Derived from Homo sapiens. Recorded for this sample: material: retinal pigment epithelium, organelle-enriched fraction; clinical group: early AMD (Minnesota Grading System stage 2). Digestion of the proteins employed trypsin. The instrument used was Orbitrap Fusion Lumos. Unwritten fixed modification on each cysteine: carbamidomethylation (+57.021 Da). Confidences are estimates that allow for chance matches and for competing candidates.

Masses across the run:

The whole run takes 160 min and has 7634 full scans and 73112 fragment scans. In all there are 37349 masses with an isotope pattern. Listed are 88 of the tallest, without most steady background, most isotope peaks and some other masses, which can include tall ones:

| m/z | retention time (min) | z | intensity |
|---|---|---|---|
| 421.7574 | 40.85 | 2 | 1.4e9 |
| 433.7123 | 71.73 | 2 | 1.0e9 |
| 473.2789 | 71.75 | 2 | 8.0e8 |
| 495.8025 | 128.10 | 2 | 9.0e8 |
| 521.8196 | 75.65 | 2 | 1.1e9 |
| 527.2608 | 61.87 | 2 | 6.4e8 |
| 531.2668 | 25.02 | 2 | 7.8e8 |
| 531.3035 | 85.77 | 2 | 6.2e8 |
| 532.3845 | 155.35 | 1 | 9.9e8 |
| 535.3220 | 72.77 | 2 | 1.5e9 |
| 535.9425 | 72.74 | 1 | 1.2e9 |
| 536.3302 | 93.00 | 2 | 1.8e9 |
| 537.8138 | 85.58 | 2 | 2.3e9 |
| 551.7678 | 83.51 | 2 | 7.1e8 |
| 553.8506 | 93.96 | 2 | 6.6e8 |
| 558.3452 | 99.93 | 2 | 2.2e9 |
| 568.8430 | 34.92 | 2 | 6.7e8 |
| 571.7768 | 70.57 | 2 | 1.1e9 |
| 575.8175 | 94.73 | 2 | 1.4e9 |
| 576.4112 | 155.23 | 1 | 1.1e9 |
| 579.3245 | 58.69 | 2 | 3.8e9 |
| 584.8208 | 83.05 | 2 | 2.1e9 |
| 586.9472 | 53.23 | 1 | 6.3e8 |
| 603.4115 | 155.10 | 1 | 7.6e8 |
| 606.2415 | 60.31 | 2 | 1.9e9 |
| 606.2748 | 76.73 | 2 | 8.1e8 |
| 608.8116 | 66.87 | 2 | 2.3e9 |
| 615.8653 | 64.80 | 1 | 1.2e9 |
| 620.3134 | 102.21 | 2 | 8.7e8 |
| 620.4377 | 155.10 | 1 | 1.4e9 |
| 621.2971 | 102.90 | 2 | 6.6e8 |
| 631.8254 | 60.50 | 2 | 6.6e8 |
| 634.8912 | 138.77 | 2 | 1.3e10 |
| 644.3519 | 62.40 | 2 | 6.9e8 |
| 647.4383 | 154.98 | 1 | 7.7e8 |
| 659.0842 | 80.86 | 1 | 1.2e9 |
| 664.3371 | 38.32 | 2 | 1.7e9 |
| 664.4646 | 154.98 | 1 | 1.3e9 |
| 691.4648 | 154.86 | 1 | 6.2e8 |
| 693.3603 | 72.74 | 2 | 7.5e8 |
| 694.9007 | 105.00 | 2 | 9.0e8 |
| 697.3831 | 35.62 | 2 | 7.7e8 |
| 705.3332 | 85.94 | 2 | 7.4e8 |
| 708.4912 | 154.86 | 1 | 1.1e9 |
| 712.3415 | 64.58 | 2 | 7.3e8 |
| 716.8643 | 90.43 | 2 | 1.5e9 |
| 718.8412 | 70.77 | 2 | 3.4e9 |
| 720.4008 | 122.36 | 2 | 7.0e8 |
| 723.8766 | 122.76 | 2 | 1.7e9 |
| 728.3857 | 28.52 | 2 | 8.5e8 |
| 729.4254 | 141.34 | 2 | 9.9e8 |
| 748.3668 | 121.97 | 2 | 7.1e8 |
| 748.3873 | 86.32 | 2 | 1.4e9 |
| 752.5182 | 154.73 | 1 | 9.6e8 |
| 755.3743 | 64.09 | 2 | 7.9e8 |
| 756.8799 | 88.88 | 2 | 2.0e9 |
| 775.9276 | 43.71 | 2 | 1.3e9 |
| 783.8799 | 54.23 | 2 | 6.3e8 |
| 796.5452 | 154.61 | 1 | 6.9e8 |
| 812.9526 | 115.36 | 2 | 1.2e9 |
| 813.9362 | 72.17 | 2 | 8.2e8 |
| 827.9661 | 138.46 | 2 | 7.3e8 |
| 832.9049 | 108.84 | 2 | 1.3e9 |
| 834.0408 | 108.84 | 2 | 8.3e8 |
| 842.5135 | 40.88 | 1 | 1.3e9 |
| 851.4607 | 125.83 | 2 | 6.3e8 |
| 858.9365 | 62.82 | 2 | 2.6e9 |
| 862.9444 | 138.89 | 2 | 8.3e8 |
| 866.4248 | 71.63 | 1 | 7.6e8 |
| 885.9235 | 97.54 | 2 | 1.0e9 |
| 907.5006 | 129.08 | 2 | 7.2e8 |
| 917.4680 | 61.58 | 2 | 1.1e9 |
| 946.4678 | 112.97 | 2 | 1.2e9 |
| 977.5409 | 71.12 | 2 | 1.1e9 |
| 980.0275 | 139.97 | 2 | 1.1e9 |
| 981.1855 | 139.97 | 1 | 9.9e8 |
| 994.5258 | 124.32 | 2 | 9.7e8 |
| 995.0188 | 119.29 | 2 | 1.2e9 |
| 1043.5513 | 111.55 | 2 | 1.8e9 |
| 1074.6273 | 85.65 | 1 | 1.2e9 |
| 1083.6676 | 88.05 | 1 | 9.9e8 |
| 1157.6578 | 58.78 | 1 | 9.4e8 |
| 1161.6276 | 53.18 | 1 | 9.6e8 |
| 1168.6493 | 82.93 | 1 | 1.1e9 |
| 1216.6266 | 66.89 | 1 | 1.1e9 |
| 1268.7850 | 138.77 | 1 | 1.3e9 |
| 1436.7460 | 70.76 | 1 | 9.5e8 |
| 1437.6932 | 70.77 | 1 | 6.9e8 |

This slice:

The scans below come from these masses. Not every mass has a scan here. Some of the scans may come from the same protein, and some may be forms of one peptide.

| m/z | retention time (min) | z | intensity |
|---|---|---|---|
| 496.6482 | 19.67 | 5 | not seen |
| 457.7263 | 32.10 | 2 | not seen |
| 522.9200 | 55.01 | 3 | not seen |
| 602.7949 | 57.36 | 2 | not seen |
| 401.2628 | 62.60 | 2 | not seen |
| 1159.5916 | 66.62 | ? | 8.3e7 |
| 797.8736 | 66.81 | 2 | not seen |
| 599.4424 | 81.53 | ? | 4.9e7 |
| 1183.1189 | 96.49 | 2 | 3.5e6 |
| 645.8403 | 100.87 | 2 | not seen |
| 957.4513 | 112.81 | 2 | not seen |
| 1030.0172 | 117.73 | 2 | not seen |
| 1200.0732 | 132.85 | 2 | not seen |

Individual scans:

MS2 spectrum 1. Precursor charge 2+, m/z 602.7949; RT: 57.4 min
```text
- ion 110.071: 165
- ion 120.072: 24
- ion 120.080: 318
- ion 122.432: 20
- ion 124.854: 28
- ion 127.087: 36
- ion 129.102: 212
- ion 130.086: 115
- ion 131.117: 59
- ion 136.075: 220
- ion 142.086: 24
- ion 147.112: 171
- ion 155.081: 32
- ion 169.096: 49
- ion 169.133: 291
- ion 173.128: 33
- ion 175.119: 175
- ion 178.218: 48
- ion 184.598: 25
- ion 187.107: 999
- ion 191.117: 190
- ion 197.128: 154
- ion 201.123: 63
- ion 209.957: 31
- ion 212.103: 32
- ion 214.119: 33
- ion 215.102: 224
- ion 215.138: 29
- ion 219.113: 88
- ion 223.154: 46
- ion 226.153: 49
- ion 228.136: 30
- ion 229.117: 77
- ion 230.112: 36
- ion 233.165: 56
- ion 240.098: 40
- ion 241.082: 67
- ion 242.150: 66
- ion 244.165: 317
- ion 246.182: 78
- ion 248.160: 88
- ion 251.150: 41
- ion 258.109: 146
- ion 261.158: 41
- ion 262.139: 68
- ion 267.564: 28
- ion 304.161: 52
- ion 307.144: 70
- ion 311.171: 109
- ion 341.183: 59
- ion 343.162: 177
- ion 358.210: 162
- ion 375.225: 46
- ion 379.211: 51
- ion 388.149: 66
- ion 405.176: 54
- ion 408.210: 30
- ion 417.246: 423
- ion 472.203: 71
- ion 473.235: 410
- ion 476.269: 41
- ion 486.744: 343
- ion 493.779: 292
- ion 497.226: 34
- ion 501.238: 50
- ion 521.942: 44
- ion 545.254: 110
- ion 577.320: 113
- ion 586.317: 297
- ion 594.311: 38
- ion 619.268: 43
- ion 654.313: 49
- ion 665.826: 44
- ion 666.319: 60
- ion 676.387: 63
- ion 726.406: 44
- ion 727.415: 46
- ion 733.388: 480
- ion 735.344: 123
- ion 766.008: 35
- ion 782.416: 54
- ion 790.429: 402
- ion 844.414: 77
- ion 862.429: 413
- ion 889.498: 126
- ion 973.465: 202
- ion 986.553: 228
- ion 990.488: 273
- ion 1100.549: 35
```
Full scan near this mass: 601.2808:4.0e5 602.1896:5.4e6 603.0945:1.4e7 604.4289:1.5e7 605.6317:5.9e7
Assignment: DVQEFIDNPK
Confidence: firm
Assigned peaks: 120.080 [F immonium]; 129.102 [y1-18]; 130.086 [y1-17]; 147.112 [y1]; 187.107 [a2]; 201.123 [internal-ID-28]; 212.103 [internal-NP]; 215.102 [b2]; 226.153 [y2-18]; 228.136 [internal-VQ]; 229.117 [internal-ID]; 230.112 [internal-QE-28]; 233.165 [internal-FI-28]; 240.098 [internal-QE-18]; 244.165 [y2]; 258.109 [internal-QE]; 261.158 [internal-FI]; 341.183 [y3-17]; 343.162 [b3]; 358.210 [y3]; 405.176 [internal-QEF]; 472.203 [b4]; 473.235 [y4]; 486.744 [y8-18^2]; 586.317 [y5]; 619.268 [b5]; 733.388 [y6]; 844.414 [y7-18]; 862.429 [y7]; 973.465 [y8-17]; 990.488 [y8]

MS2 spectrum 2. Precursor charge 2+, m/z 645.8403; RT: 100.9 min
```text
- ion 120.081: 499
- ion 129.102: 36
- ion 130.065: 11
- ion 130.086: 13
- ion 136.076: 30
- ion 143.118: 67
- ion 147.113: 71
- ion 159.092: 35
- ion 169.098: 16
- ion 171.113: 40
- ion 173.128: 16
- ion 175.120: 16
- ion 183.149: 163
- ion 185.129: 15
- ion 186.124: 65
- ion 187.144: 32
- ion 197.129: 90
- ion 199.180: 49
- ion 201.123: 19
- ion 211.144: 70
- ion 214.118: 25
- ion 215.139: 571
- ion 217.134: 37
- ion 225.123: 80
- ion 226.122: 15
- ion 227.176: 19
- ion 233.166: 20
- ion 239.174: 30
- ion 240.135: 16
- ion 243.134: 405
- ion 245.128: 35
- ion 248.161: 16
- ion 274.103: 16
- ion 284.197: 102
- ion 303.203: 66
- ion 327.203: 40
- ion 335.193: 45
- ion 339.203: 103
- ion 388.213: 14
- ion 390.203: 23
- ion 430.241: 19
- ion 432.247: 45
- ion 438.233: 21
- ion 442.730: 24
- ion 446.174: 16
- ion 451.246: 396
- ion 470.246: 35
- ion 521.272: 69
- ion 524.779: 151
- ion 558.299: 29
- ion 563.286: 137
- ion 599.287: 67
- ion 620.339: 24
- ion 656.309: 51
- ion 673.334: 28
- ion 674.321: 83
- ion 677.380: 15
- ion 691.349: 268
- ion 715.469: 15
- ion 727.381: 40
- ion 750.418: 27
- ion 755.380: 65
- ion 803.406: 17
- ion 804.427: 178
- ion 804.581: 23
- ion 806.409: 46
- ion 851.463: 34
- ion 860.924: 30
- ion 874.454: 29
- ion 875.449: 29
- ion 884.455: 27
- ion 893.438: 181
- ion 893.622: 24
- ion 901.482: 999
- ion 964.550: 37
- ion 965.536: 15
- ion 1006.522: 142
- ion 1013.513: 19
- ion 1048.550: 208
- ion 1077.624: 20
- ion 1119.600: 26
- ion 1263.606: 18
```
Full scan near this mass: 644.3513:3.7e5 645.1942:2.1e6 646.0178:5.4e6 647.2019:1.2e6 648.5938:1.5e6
Assignment: ELFPIQMEGVK
Confidence: firm
Assigned peaks: 120.081 [F immonium]; 129.102 [y1-18]; 130.086 [y1-17]; 147.113 [y1]; 183.149 [internal-PI-28]; 211.144 [internal-PI]; 215.139 [a2]; 217.134 [internal-FP-28]; 225.123 [b2-18]; 243.134 [b2]; 245.128 [internal-FP]; 303.203 [y3]; 339.203 [internal-PIQ]; 390.203 [b3]; 432.247 [y4]; 442.730 [y8-17^2]; 446.174 [internal-QMEG]; 451.246 [y8^2]; 470.246 [internal-PIQM]; 524.779 [y9^2]; 563.286 [y5]; 599.287 [internal-PIQME]; 656.309 [internal-PIQMEG]; 673.334 [y6-18]; 674.321 [y6-17]; 691.349 [y6]; 804.427 [y7]; 884.455 [y8-17]; 901.482 [y8]; 1048.550 [y9]
Likely co-fragmented peptide: NVLLTGATGFLGK/2 at m/z 645.87, with 214.118 [b2]; 327.203 [b3]; 750.418 [y8]; 851.463 [y9]; 964.550 [y10]; 1077.624 [y11]

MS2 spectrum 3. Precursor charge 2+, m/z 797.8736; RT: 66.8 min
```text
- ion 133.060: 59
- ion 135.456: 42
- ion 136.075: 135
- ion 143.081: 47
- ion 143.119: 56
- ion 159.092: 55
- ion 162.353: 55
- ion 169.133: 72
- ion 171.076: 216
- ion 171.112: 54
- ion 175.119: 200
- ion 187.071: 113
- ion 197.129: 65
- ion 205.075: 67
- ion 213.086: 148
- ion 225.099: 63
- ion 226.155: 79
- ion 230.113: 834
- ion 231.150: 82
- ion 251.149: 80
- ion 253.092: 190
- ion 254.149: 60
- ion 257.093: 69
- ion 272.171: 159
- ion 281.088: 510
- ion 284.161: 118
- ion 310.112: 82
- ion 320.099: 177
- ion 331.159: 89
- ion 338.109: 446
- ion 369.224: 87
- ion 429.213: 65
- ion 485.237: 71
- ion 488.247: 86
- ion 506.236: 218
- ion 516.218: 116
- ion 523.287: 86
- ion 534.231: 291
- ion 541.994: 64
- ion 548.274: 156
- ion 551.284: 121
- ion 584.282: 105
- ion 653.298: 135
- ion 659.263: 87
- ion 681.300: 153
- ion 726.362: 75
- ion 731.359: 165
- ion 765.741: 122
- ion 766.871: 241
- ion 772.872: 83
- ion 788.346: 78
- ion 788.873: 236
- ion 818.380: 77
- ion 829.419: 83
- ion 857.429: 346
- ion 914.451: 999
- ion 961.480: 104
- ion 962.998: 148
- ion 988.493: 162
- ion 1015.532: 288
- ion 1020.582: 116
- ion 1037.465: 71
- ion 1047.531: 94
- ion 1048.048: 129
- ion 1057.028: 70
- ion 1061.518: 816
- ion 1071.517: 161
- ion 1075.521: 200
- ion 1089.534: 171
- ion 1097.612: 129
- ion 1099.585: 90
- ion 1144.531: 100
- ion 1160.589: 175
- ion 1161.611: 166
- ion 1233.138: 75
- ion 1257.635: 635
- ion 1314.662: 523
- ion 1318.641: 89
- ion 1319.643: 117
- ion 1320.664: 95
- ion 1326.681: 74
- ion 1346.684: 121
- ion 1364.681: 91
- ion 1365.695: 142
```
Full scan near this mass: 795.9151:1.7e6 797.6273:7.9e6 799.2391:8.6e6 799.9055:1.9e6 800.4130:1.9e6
Assignment: [Formyl]-DHGPVFGPCSQLPR
Confidence: good
Assigned peaks: 169.133 [internal-PV-28]; 175.119 [y1]; 197.129 [internal-PV]; 253.092 [a2]; 254.149 [internal-GPV]; 272.171 [y2]; 281.088 [b2]; 310.112 [a3]; 320.099 [b3-18]; 338.109 [b3]; 506.236 [a5]; 516.218 [b5-18]; 534.231 [b5]; 681.300 [b6]; 726.362 [y13^2]; 788.873 [precursor-18^2]; 857.429 [y7]; 914.451 [y8]; 1061.518 [y9]; 1160.589 [y10]; 1257.635 [y11]; 1314.662 [y12]

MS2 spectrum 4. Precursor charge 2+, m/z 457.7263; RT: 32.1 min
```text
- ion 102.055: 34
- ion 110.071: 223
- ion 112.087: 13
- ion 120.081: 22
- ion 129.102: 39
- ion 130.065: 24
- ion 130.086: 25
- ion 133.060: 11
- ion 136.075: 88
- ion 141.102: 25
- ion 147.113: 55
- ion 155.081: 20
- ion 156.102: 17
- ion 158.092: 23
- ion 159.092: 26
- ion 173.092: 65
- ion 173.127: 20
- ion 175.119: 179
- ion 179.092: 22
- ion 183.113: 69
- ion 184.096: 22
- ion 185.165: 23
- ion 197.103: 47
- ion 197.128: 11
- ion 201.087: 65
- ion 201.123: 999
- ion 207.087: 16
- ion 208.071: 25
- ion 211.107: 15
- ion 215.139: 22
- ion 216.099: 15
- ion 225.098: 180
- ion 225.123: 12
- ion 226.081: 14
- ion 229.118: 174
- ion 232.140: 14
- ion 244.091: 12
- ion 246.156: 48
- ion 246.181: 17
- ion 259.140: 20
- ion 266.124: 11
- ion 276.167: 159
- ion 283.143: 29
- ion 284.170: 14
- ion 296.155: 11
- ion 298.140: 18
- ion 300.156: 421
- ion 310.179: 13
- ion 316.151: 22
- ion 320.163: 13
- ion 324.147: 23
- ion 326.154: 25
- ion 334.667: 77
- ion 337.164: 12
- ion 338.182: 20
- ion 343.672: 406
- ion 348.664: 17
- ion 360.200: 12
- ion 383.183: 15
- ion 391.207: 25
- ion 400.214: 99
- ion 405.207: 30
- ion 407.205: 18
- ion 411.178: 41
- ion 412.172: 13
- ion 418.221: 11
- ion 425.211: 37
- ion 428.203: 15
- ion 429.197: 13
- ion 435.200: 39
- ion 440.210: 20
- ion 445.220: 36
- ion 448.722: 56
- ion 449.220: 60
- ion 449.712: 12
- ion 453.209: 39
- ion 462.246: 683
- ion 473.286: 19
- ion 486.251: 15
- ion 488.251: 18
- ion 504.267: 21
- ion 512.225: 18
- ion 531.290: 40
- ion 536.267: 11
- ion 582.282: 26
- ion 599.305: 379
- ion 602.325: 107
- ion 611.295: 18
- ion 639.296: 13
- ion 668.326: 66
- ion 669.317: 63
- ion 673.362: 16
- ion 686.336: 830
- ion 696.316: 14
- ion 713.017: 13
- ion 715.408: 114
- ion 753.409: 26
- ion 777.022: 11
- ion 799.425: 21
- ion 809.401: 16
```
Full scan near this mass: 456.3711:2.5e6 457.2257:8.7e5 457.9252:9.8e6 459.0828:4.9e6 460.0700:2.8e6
Assignment: DLSHWTR
Confidence: firm
Assigned peaks: 110.071 [H immonium]; 112.087 [R-17 immonium]; 158.092 [y1-17]; 159.092 [W immonium]; 175.119 [y1]; 197.103 [internal-SH-28]; 201.123 [a2]; 207.087 [internal-SH-18]; 211.107 [b2-18]; 225.098 [internal-SH]; 229.118 [b2]; 259.140 [y2-17]; 276.167 [y2]; 298.140 [b3-18]; 300.156 [y4^2]; 316.151 [b3]; 324.147 [internal-HW]; 334.667 [y5-18^2]; 338.182 [internal-LSH]; 343.672 [y5^2]; 391.207 [y6-18^2]; 400.214 [y6^2]; 411.178 [internal-SHW]; 425.211 [a4]; 435.200 [b4-18]; 445.220 [y3-17]; 448.722 [precursor-18^2]; 449.220 [precursor-18^2+i]; 453.209 [b4]; 462.246 [y3]; 512.225 [internal-SHWT]; 582.282 [y4-17]; 599.305 [y4]; 668.326 [y5-18]; 686.336 [y5]; 799.425 [y6]

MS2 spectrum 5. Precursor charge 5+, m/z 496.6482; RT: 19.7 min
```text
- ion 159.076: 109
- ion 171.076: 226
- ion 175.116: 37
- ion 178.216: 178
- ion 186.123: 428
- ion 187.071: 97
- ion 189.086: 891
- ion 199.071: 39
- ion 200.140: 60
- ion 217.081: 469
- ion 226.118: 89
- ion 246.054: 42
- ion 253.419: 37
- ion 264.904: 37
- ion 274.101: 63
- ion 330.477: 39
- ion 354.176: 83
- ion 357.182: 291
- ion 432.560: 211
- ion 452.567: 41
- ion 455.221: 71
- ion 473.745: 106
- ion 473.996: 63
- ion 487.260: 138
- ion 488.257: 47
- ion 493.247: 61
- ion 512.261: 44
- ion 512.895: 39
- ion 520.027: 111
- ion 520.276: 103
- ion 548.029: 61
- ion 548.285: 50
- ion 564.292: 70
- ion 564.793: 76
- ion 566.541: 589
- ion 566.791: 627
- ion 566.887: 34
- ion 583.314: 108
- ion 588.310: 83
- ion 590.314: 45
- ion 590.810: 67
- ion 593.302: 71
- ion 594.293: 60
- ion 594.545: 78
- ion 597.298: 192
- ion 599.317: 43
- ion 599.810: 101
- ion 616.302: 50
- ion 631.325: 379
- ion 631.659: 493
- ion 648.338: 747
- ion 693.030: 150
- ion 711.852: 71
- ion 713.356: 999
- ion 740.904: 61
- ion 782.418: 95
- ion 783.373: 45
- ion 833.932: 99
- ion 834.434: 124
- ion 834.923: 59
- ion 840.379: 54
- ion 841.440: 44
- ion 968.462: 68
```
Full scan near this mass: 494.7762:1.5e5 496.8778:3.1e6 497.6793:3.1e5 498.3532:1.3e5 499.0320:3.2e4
Assignment: SEGEGKPQGEGKPASQAKPESQPR
Confidence: firm
Assigned peaks: 159.076 [internal-AS]; 175.116 [y1]; 186.123 [internal-GK]; 187.071 [internal-EG]; 189.086 [a2]; 199.071 [b2-18]; 200.140 [internal-AK]; 217.081 [b2]; 226.118 [internal-PQ]; 274.101 [b3]; 357.182 [y6^2]; 432.560 [y12^3]; 455.221 [internal-PASQA]; 487.260 [y4]; 493.247 [precursor-17^5]; 512.261 [y9-17^2]; 564.292 [y10^2]; 564.793 [y10^2+i]; 590.810 [y11-18^2]; 597.298 [internal-PQGEGK]; 599.810 [y11^2]; 616.302 [y5]; 631.325 [y18^3]; 631.659 [y18^3+i]; 648.338 [y12^2]; 693.030 [y20^3]; 713.356 [y6]; 740.904 [y14^2]; 833.932 [y16^2]; 834.434 [y16^2+i]; 841.440 [y7]

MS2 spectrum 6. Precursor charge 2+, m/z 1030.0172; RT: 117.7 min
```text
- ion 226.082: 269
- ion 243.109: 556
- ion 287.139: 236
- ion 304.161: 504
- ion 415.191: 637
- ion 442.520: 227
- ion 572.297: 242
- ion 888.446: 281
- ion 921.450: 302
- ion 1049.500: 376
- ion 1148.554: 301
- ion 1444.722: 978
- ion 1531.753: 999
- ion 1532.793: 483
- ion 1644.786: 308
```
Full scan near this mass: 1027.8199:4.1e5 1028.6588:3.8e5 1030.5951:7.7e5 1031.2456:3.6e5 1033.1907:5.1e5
Assignment: ATNQISPAQVQGYFMLYK
Confidence: good
Assigned peaks: 243.109 [internal-NQ]; 415.191 [b4]; 921.450 [y7]; 1049.500 [y8]; 1444.722 [y12]; 1531.753 [y13]

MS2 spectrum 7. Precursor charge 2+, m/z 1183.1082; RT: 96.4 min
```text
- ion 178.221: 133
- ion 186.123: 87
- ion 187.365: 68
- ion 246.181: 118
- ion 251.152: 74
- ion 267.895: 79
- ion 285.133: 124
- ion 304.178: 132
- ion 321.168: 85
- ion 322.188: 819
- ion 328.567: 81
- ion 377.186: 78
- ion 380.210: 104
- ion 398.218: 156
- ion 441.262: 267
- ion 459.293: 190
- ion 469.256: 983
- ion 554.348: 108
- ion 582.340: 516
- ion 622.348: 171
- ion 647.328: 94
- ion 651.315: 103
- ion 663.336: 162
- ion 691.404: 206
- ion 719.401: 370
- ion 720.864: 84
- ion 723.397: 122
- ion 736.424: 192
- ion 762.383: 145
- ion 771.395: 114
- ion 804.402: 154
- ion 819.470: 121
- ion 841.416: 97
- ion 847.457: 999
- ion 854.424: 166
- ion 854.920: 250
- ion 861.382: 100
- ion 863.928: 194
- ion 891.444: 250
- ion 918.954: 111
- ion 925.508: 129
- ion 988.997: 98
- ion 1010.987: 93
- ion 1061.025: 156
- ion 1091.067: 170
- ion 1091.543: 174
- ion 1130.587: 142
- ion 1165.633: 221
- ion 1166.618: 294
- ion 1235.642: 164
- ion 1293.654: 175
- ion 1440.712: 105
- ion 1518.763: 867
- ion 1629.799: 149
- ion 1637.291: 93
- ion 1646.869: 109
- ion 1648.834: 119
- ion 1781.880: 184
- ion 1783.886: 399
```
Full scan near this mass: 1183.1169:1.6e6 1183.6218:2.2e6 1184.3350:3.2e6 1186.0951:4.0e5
Assignment: AIHFIHQPWYFTTTYNVVK
Confidence: firm
Assigned peaks: 246.181 [y2]; 251.152 [internal-IH]; 285.133 [internal-HF]; 304.178 [b3-18]; 322.188 [b3]; 398.218 [internal-IHF]; 441.262 [a4]; 459.293 [y4]; 469.256 [b4]; 554.348 [a5]; 582.340 [b5]; 622.348 [y5]; 647.328 [b10^2]; 691.404 [a6]; 719.401 [b6]; 720.864 [b11^2]; 723.397 [y6]; 762.383 [b12-18^2]; 771.395 [b12^2]; 847.457 [b7]; 863.928 [b14-17^2]; 925.508 [y8]; 1010.987 [b16^2]; 1130.587 [b9]; 1235.642 [y10]; 1293.654 [b10]; 1440.712 [b11]; 1518.763 [y12]; 1629.799 [y13-17]; 1783.886 [y14]

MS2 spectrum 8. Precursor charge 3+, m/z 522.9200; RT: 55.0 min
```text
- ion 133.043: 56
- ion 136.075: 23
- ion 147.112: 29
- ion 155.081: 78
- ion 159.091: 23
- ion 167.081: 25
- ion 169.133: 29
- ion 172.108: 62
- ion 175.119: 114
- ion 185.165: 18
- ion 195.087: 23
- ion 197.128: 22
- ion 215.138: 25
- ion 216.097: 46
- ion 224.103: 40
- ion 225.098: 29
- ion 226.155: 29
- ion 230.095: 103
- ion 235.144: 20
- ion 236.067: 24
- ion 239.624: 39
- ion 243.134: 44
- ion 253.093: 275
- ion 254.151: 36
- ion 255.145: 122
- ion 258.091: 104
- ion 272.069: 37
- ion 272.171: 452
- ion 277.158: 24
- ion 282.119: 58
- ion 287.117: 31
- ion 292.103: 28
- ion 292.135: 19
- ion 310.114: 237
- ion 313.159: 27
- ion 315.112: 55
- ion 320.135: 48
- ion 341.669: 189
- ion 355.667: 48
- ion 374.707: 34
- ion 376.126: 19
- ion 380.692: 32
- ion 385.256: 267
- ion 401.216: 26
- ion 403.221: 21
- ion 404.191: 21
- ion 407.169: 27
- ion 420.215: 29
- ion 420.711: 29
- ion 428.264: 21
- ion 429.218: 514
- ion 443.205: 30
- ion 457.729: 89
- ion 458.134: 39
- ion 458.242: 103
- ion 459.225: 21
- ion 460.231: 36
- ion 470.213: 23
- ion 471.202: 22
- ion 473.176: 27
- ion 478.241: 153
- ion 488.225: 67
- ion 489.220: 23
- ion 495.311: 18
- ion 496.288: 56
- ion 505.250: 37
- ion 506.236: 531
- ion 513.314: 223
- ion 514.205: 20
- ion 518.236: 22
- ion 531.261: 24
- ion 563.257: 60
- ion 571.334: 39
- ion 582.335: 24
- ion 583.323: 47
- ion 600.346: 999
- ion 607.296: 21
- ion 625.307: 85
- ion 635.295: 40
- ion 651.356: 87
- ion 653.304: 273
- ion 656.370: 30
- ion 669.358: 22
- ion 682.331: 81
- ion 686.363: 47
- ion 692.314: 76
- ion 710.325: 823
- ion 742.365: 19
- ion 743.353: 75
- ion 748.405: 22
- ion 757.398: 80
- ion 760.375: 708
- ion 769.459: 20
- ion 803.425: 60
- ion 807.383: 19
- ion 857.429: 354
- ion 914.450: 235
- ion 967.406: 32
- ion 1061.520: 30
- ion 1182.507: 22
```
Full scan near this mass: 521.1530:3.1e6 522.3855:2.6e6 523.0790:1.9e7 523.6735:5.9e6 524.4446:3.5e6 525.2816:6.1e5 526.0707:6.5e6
Compared with scan 3, this peptide measures about 27.99 Da lighter. Recurring here: scan 3's y1, y2, y7, y8 and y9. Moved by the same mass: scan 3's b2 to 253.093, b3 to 310.114, b5 to 506.236, b6 to 653.304.
Assignment: DHGPVFGPCSQLPR
Confidence: firm
Assigned peaks: 133.043 [C(cam) immonium]; 155.081 [internal-GP]; 169.133 [internal-PV-28]; 175.119 [y1]; 195.087 [internal-HG]; 197.128 [internal-PV]; 216.097 [internal-SQ]; 225.098 [a2]; 230.095 [internal-PC-28]; 253.093 [b2]; 254.151 [internal-GPV]; 255.145 [y2-17]; 258.091 [internal-PC]; 272.171 [y2]; 282.119 [a3]; 292.103 [b3-18]; 310.114 [b3]; 315.112 [internal-GPC]; 355.667 [b7^2]; 376.126 [internal-CSQ]; 380.692 [y6^2]; 385.256 [y3]; 401.216 [internal-GPVF]; 404.191 [b8^2]; 407.169 [b4]; 420.215 [y7-18^2]; 429.218 [y7^2]; 457.729 [y8^2]; 478.241 [a5]; 488.225 [b5-18]; 496.288 [y4-17]; 506.236 [b5]; 513.314 [y4]; 531.261 [y9^2]; 582.335 [y5-18]; 583.323 [y5-17]; 600.346 [y5]; 625.307 [a6]; 635.295 [b6-18]; 653.304 [b6]; 682.331 [a7]; 692.314 [b7-18]; 710.325 [b7]; 742.365 [y6-18]; 743.353 [y6-17]; 760.375 [y6]; 807.383 [b8]; 857.429 [y7]; 914.450 [y8]; 967.406 [b9]; 1061.520 [y9]; 1182.507 [b11]

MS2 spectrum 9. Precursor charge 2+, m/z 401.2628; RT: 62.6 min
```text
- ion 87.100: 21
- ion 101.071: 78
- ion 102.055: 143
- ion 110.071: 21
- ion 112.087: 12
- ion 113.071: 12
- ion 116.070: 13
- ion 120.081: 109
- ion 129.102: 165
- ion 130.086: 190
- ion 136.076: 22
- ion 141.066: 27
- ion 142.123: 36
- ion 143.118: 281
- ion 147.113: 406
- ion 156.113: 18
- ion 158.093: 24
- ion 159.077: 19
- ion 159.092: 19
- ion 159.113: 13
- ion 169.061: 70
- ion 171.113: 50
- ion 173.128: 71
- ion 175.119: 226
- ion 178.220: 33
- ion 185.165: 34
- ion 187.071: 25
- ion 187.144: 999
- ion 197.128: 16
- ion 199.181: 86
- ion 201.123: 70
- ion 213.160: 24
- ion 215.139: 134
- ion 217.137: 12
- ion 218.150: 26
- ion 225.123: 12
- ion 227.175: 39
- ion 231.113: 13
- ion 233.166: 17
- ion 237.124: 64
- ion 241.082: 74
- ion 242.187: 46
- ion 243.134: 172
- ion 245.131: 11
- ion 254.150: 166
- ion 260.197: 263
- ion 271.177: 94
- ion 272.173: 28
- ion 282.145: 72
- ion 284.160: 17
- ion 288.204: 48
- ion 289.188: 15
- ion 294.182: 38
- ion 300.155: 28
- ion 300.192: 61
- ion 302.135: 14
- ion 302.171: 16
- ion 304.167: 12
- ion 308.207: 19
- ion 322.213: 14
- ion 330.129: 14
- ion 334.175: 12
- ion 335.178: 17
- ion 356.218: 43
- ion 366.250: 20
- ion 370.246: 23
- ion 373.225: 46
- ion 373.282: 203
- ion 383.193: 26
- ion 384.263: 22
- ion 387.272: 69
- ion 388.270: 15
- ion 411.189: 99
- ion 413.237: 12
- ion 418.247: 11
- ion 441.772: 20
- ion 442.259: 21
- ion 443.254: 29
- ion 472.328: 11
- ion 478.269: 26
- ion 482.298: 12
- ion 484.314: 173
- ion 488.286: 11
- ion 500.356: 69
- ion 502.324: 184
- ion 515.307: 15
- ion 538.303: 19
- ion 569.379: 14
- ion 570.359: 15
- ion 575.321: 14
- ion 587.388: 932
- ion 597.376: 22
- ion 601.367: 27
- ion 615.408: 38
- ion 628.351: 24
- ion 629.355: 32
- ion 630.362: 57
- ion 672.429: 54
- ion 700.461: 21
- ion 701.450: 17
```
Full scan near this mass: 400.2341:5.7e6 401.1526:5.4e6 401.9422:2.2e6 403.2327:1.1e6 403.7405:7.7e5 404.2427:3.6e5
Assignment: TISLVIR
Confidence: firm
Assigned peaks: 112.087 [R-17 immonium]; 158.093 [y1-17]; 175.119 [y1]; 187.144 [a2]; 197.128 [b2-18]; 215.139 [b2]; 271.177 [y2-17]; 284.160 [b3-18]; 288.204 [y2]; 300.192 [internal-SLV]; 302.171 [b3]; 370.246 [y3-17]; 387.272 [y3]; 500.356 [y4]; 569.379 [y5-18]; 570.359 [y5-17]; 587.388 [y5]

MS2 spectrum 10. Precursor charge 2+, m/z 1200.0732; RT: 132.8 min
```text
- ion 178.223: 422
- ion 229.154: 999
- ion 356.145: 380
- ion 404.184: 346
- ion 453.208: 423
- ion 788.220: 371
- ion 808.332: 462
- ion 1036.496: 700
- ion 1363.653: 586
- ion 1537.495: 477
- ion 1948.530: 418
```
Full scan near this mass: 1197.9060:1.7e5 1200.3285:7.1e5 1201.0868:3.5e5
Assignment: MLAPDPDPNGELLPGSPNPEEPI
Confidence: tentative
Assigned peaks: 229.154 [y2]; 356.145 [internal-PEE]; 453.208 [internal-PGSPN]; 1036.496 [y10]; 1363.653 [b13]

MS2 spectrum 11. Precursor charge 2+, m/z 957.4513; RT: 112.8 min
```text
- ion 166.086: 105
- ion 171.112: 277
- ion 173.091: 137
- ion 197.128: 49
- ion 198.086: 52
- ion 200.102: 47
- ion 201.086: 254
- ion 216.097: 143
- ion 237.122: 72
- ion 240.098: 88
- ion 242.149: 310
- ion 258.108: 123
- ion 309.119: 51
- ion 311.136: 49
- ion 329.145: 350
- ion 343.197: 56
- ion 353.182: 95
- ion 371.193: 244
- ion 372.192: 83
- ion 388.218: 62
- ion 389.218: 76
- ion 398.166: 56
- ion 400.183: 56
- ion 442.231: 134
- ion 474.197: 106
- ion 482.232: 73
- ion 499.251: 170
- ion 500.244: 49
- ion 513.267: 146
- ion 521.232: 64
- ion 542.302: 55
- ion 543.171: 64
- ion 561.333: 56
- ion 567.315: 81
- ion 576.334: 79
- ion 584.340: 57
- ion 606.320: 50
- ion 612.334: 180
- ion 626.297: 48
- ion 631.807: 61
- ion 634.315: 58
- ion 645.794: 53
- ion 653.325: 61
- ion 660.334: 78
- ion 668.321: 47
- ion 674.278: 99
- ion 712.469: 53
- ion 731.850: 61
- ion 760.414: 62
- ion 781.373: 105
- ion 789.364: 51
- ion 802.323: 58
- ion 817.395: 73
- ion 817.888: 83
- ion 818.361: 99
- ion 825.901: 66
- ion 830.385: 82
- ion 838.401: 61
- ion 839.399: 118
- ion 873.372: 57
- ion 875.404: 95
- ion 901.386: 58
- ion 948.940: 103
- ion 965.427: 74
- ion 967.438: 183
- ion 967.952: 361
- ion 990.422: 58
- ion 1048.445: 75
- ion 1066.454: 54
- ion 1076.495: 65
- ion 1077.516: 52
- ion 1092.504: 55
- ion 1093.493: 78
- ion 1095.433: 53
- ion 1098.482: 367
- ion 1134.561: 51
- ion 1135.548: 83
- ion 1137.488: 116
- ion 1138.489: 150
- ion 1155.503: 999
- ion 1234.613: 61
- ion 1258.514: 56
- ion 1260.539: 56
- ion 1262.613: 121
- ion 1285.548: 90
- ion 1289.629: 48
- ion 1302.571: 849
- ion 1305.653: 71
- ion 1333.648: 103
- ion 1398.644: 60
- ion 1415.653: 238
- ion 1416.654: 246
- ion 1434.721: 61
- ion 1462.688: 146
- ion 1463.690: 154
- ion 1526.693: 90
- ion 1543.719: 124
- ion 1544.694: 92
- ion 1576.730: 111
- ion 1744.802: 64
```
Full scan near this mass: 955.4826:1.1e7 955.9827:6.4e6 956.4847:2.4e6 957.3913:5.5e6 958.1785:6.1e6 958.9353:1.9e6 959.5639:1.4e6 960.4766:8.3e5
Assignment: AVAEQLFGPQAQAENTAF plus a sodium ion in place of a proton (+21.982 Da), site not determined
Confidence: good
Assigned peaks: 166.086 [y1]; 171.112 [b2]; 173.091 [internal-TA]; 198.086 [internal-NT-18]; 200.102 [internal-QA]; 201.086 [internal-AE]; 216.097 [internal-NT]; 237.122 [y2]; 240.098 [internal-EQ-18]; 242.149 [b3]; 258.108 [internal-EQ]; 311.136 [internal-AEQ-18]; 329.145 [internal-AEQ]; 343.197 [a4]; 353.182 [b4-18]; 371.193 [b4]; 389.218 [internal-QLF]; 442.231 [internal-AEQL]; 499.251 [b5]; 584.340 [a6]; 612.334 [b6]; 674.278 [y6]; 802.323 [y7]; 873.372 [y8]; 948.940 [precursor-17^2]; 1098.482 [y10]; 1137.488 [y11-18]; 1138.489 [y11-17]; 1155.503 [y11]; 1285.548 [y12-17]; 1302.571 [y12]; 1398.644 [y13-17]; 1415.653 [y13]; 1416.654 [y13+i]; 1462.688 [b14]; 1463.690 [b14+i]; 1526.693 [y14-17]; 1543.719 [y14]; 1576.730 [b15]

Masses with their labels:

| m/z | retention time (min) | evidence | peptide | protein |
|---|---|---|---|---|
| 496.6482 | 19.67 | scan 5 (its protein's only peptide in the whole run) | SEGEGKPQGEGKPASQAKPESQPR | TCEAL3 (rests on one peptide) |
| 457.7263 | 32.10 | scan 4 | DLSHWTR | SNTB1 |
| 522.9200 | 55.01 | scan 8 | DHGPVFGPCSQLPR | RLBP1 |
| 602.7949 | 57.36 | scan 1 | DVQEFIDNPK | BCS1L |
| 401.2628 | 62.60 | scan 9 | TISLVIR | PLEC |
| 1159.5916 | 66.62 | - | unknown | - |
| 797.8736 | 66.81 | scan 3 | [Formyl]-DHGPVFGPCSQLPR | RLBP1 |
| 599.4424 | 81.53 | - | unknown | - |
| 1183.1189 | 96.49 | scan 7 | AIHFIHQPWYFTTTYNVVK | RLBP1 |
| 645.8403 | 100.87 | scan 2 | ELFPIQMEGVK | TOMM40 |
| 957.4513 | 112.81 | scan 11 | AVAEQLFGPQAQAENTAF, carrying a sodium ion in place of a proton (+21.982 Da) at an undetermined site | RLBP1 |
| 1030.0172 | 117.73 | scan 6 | ATNQISPAQVQGYFMLYK | BCS1L |
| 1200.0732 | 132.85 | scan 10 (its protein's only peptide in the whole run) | MLAPDPDPNGELLPGSPNPEEPI (uncertain) | SLC16A2, if the peptide is right (rests on one peptide) |

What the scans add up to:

- Scans 1 and 6: 2 peptides of Mitochondrial chaperone BCS1 (BCS1L, Q9Y276). These scans cover residues 204-213 and 387-404 of its 419 residues.
- Scans 3, 7, 8 and 11: 3 peptides of Retinaldehyde-binding protein 1 (RLBP1, P12271). These scans cover residues 29-42, 237-255 and 300-317 of its 317 residues.